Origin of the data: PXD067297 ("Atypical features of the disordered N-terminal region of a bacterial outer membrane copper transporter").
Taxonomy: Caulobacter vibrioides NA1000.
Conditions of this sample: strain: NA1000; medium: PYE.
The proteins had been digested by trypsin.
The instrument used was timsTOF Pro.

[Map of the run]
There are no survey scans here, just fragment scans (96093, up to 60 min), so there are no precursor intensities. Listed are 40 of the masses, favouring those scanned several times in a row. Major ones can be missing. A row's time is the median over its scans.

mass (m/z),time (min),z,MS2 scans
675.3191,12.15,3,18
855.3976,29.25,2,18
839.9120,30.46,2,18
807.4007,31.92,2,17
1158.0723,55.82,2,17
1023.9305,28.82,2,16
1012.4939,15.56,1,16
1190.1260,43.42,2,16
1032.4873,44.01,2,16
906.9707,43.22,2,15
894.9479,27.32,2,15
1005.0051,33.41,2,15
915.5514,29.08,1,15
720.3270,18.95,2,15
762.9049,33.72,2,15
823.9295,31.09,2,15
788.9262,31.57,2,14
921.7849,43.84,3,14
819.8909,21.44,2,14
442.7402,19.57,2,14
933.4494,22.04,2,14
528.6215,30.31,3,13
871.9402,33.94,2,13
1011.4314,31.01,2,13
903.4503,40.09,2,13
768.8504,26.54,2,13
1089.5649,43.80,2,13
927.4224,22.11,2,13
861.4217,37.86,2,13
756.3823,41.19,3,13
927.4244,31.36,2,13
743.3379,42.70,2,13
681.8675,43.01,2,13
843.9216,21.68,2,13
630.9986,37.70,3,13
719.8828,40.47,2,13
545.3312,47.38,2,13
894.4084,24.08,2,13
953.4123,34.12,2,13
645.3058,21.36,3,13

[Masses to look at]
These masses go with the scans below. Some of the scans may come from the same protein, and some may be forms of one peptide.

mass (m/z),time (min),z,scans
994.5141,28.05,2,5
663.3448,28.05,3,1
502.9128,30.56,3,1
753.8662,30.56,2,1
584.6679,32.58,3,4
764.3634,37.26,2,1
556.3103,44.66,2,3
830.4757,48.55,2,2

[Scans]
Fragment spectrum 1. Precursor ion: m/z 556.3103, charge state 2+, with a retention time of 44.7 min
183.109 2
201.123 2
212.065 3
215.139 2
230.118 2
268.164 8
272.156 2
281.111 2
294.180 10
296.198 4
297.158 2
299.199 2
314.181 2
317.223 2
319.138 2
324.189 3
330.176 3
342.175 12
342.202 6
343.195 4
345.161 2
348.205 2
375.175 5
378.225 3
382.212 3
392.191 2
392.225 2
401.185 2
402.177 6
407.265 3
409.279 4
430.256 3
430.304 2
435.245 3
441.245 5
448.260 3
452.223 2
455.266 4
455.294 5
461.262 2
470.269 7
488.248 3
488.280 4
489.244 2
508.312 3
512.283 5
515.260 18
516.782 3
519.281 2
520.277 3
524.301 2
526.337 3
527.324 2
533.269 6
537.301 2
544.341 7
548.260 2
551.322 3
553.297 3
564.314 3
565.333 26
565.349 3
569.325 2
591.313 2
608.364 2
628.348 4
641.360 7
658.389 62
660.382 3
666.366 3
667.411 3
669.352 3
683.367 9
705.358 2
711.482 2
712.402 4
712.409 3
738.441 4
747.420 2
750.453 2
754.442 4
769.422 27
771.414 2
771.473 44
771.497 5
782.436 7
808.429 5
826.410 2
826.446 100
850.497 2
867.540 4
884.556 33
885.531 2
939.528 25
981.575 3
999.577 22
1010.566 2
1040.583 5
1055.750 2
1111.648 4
Peak labels:
y2: 294.180
y3: 407.265
y4: 508.312
y5: 565.333
y6: 712.402
y7: 769.422
y8: 826.446
y9: 939.528
y9^2: 470.269
y10: 1040.583
b4: 343.195
b8: 705.358
y8-H2O: 808.429
y9-H2O^2: 461.262
y10-NH3^2: 512.283
b3-H2O: 268.164
b5-H2O: 382.212
GGFG internal: 319.138
Best match: ATLGGFGTIFK - firm
Source protein: Chemotaxis motA protein (motA, A0A0H3C5K4)
Looks chimeric with: LDLLNNLVAK, charge 2, m/z 556.84; its peaks: b3 342.202, y4 430.304, y5 544.341, b5 569.325, y6 658.389, b6 683.367, y7 771.473, y8 884.556, y9 999.577

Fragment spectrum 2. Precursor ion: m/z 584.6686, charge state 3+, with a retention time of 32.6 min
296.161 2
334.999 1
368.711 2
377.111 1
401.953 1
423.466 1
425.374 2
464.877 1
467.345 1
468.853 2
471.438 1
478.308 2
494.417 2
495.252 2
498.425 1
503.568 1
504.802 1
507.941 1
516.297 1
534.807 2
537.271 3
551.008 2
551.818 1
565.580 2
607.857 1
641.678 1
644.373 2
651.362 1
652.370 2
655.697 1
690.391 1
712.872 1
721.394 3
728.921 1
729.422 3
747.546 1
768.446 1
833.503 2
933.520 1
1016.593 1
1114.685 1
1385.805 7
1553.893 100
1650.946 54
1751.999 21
Peak labels:
y5: 537.271
y7: 721.394
y10: 1016.593
y13: 1385.805
y14^2: 728.921
y15: 1553.893
y16: 1650.946
b3: 296.161
b7^2: 368.711
b10^2: 516.297
b11^2: 551.818
p: 1751.999
Best match: TPPAVNRPVVALYAGAR - firm
Source protein: Nicotinate-nucleotide--dimethylbenzimidazole phosphoribosyltransferase (CCNA_01367, A0A0H3C745)

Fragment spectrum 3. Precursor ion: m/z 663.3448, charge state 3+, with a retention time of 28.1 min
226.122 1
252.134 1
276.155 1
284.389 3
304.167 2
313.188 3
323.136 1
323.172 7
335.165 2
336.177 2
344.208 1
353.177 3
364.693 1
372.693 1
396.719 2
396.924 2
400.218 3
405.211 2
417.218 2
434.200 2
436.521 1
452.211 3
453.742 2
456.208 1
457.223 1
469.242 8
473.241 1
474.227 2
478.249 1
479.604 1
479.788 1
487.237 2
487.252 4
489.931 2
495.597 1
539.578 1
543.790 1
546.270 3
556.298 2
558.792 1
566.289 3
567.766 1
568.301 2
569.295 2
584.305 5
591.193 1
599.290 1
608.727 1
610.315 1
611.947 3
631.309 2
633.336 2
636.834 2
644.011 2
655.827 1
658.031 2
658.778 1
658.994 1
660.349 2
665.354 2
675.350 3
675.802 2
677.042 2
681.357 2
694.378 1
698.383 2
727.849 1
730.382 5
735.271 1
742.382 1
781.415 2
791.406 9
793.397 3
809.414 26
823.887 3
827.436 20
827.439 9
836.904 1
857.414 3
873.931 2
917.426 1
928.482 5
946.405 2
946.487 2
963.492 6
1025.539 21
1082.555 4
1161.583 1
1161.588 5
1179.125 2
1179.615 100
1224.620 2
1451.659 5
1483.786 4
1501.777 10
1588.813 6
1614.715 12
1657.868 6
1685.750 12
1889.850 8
Peak labels:
y4: 417.218
y5: 546.270
y7: 730.382
y8: 827.436
y9: 928.482
y10: 1025.539
y11: 1082.555
y12: 1179.615
y15: 1501.777
y16: 1588.813
y18^2: 873.931
b3: 313.188
b4: 400.218
b5: 487.252
b6: 584.305
b7: 681.357
b8: 809.414
b10: 963.492
b12: 1161.588
y8-H2O^2: 405.211
y15-H2O: 1483.786
y15-H2O^2: 742.382
b5-H2O: 469.242
b6-H2O: 566.289
b8-H2O: 791.406
a8: 781.415
PGP internal: 252.134
PPQ internal: 323.172
Best match: QLASSPPQPGPTPALEQGGR - firm
Source protein: Nicotinate-nucleotide--dimethylbenzimidazole phosphoribosyltransferase (CCNA_01367, A0A0H3C745)
Looks chimeric with: VGFAYTDTDRENYNPAR, charge 3, m/z 663.64; its peaks: b3 304.167, y12 1451.659, y13 1614.715, y14 1685.750, y16 1889.850

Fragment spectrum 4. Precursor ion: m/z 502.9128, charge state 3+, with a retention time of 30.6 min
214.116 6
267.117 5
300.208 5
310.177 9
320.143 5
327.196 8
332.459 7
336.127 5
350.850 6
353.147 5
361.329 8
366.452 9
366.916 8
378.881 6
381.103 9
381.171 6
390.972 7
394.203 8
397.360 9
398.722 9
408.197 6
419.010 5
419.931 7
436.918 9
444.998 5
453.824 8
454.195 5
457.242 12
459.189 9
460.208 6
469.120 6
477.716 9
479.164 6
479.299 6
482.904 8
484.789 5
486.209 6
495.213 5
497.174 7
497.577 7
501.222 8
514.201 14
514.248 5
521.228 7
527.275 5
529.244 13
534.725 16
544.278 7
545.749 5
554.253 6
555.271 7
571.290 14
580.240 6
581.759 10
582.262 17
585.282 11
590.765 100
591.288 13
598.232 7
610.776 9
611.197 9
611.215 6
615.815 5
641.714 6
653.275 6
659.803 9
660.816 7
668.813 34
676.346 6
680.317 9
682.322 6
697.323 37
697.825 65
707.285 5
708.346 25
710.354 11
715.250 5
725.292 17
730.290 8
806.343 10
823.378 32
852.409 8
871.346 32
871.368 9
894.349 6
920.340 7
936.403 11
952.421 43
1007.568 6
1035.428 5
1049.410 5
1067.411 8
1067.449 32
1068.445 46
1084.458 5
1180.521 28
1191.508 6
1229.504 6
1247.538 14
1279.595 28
Peak labels:
y2: 310.177
y3: 457.242
y4: 571.290
y5: 708.346
y6: 823.378
y7: 952.421
y8: 1067.449
y9: 1180.521
y9^2: 590.765
y10: 1279.595
y11^2: 668.813
y12^2: 697.323
b4: 327.196
y4-NH3: 554.253
y6-NH3: 806.343
y9-H2O^2: 581.759
y9-NH3^2: 582.262
y11-H2O^2: 659.803
Best match: LGGVLDEDHNFYK - firm
Source protein: Chemotaxis motA protein (motA, A0A0H3C5K4)

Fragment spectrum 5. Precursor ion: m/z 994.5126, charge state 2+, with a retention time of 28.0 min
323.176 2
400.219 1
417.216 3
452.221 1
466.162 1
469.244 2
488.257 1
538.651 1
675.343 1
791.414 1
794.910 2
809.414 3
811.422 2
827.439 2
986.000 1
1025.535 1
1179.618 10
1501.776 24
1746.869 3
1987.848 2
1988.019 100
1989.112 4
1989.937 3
Same neutral mass as scan 3, in a different charge state and at about the same time. Shared peaks include that scan's b4, b8, y4, y8, y10, y12 and y15.
Peak labels:
y4: 417.216
y8: 827.439
y10: 1025.535
y12: 1179.618
y15: 1501.776
y16^2: 794.910
y18: 1746.869
b4: 400.219
b8: 809.414
b5-H2O: 469.244
b8-H2O: 791.414
p-NH3^2: 986.000
p: 1988.019
Best match: QLASSPPQPGPTPALEQGGR - good
Source protein: Nicotinate-nucleotide--dimethylbenzimidazole phosphoribosyltransferase (CCNA_01367, A0A0H3C745)

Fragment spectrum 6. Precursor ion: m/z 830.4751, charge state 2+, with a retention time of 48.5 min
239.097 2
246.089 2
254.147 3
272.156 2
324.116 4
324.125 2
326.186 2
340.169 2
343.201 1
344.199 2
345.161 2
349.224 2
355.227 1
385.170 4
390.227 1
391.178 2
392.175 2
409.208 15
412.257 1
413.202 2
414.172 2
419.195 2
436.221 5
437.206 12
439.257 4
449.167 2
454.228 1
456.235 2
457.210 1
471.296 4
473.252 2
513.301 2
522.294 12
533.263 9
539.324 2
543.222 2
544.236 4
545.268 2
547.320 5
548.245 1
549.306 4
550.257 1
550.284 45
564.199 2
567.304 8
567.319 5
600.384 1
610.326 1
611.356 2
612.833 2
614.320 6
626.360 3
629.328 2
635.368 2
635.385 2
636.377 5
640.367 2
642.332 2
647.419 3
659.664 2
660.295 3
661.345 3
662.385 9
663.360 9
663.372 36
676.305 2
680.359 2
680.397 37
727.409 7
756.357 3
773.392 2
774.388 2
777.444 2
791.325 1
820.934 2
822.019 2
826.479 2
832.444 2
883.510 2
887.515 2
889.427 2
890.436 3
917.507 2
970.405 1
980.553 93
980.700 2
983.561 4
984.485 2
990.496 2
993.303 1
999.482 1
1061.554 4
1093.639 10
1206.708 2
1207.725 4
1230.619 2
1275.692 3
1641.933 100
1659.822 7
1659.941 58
Peak labels:
y6: 614.320
y7: 727.409
y8: 826.479
y9: 883.510
y10: 980.553
y11: 1093.639
y11^2: 547.320
y12: 1206.708
b4: 454.228
b5: 567.319
b6: 680.397
b7: 777.444
y3-NH3: 326.186
b3-NH3: 324.116
b4-H2O: 436.221
b4-NH3: 437.206
b5-H2O: 549.306
b5-NH3: 550.284
b6-H2O: 662.385
b6-NH3: 663.372
p: 1659.941
PDLL internal: 439.257
Best match: QPDLLIPGVIAAEPAR - good
Source protein: Nicotinate-nucleotide--dimethylbenzimidazole phosphoribosyltransferase (CCNA_01367, A0A0H3C745)

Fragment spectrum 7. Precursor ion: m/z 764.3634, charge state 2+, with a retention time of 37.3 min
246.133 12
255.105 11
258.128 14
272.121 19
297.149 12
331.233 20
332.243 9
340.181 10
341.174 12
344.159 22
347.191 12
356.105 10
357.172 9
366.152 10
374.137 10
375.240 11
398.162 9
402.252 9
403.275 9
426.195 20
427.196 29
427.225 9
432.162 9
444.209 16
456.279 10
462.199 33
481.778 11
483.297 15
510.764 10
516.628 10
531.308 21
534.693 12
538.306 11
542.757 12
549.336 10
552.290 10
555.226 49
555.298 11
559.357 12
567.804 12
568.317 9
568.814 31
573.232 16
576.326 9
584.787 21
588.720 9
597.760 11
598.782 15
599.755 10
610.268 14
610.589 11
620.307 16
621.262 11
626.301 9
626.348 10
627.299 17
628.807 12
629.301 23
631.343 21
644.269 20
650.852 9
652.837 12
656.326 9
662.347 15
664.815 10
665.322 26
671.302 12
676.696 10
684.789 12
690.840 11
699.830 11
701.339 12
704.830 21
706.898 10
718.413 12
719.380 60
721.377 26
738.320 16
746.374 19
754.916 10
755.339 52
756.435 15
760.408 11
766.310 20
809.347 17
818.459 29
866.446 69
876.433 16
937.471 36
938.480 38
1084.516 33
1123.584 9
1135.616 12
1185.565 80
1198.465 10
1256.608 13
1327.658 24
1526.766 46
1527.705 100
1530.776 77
Peak labels:
y3: 331.233
y5: 531.308
y6: 662.347
y7: 719.380
y8: 866.446
y9: 937.471
y10: 1084.516
y10^2: 542.757
y11: 1185.565
y12: 1256.608
y12^2: 628.807
y13: 1327.658
y14^2: 699.830
b3: 272.121
b5: 444.209
b8: 809.347
y10-CH4SO^2: 510.764
y14-H2O^2: 690.840
b5-H2O: 426.195
b6-H2O: 573.232
b7-H2O: 644.269
y9+i: 938.480
Best match: EAAATM(ox)AFGMEALAK - firm
Source protein: Nicotinate-nucleotide--dimethylbenzimidazole phosphoribosyltransferase (CCNA_01367, A0A0H3C745)

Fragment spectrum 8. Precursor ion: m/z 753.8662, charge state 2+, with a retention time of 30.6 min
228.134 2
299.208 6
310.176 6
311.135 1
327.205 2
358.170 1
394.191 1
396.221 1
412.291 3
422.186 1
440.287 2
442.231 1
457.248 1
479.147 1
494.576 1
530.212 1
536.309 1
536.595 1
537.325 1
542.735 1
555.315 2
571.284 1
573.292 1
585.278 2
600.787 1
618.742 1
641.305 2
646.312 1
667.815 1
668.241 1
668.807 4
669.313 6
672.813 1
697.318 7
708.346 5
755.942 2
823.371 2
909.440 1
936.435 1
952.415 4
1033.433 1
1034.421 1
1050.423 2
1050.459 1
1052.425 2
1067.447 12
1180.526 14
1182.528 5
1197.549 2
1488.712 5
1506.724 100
Same neutral mass as scan 4, at another charge and at about the same time. The peaks in common include that scan's y4, y5, y6, y7, y8, y9, y11^2 and y12^2.
Peak labels:
y2: 310.176
y3: 457.248
y4: 571.284
y5: 708.346
y6: 823.371
y7: 952.415
y8: 1067.447
y9: 1180.526
y11^2: 668.807
y12^2: 697.318
b3: 228.134
b4: 327.205
b5: 440.287
b6: 555.315
b9: 936.435
b11: 1197.549
y8-NH3: 1050.423
a4: 299.208
a5: 412.291
p: 1506.724
y11^2+i: 669.313
Best match: LGGVLDEDHNFYK - firm
Source protein: Chemotaxis motA protein (motA, A0A0H3C5K4)

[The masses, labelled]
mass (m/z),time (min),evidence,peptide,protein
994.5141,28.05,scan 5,QLASSPPQPGPTPALEQGGR,Nicotinate-nucleotide--dimethylbenzimidazole phosphoribosyltransferase (A0A0H3C745)
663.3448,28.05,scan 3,QLASSPPQPGPTPALEQGGR,Nicotinate-nucleotide--dimethylbenzimidazole phosphoribosyltransferase (A0A0H3C745)
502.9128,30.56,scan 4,LGGVLDEDHNFYK,motA
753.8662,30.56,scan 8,LGGVLDEDHNFYK,motA
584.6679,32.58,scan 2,TPPAVNRPVVALYAGAR,Nicotinate-nucleotide--dimethylbenzimidazole phosphoribosyltransferase (A0A0H3C745)
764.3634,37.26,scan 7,EAAATM(ox)AFGMEALAK,Nicotinate-nucleotide--dimethylbenzimidazole phosphoribosyltransferase (A0A0H3C745)
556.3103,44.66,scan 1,ATLGGFGTIFK,motA
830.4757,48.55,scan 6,QPDLLIPGVIAAEPAR,Nicotinate-nucleotide--dimethylbenzimidazole phosphoribosyltransferase (A0A0H3C745)

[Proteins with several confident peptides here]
- Scans 1, 4 and 8: 2 peptides of Chemotaxis motA protein (motA, A0A0H3C5K4). These scans cover residues 58-68 and 229-241 of its 288 residues.
- Scans 2, 3, 5, 6 and 7: 4 peptides of Nicotinate-nucleotide--dimethylbenzimidazole phosphoribosyltransferase (CCNA_01367, A0A0H3C745). These scans cover residues 14-33, 48-64 and 122-152 of its 296 residues.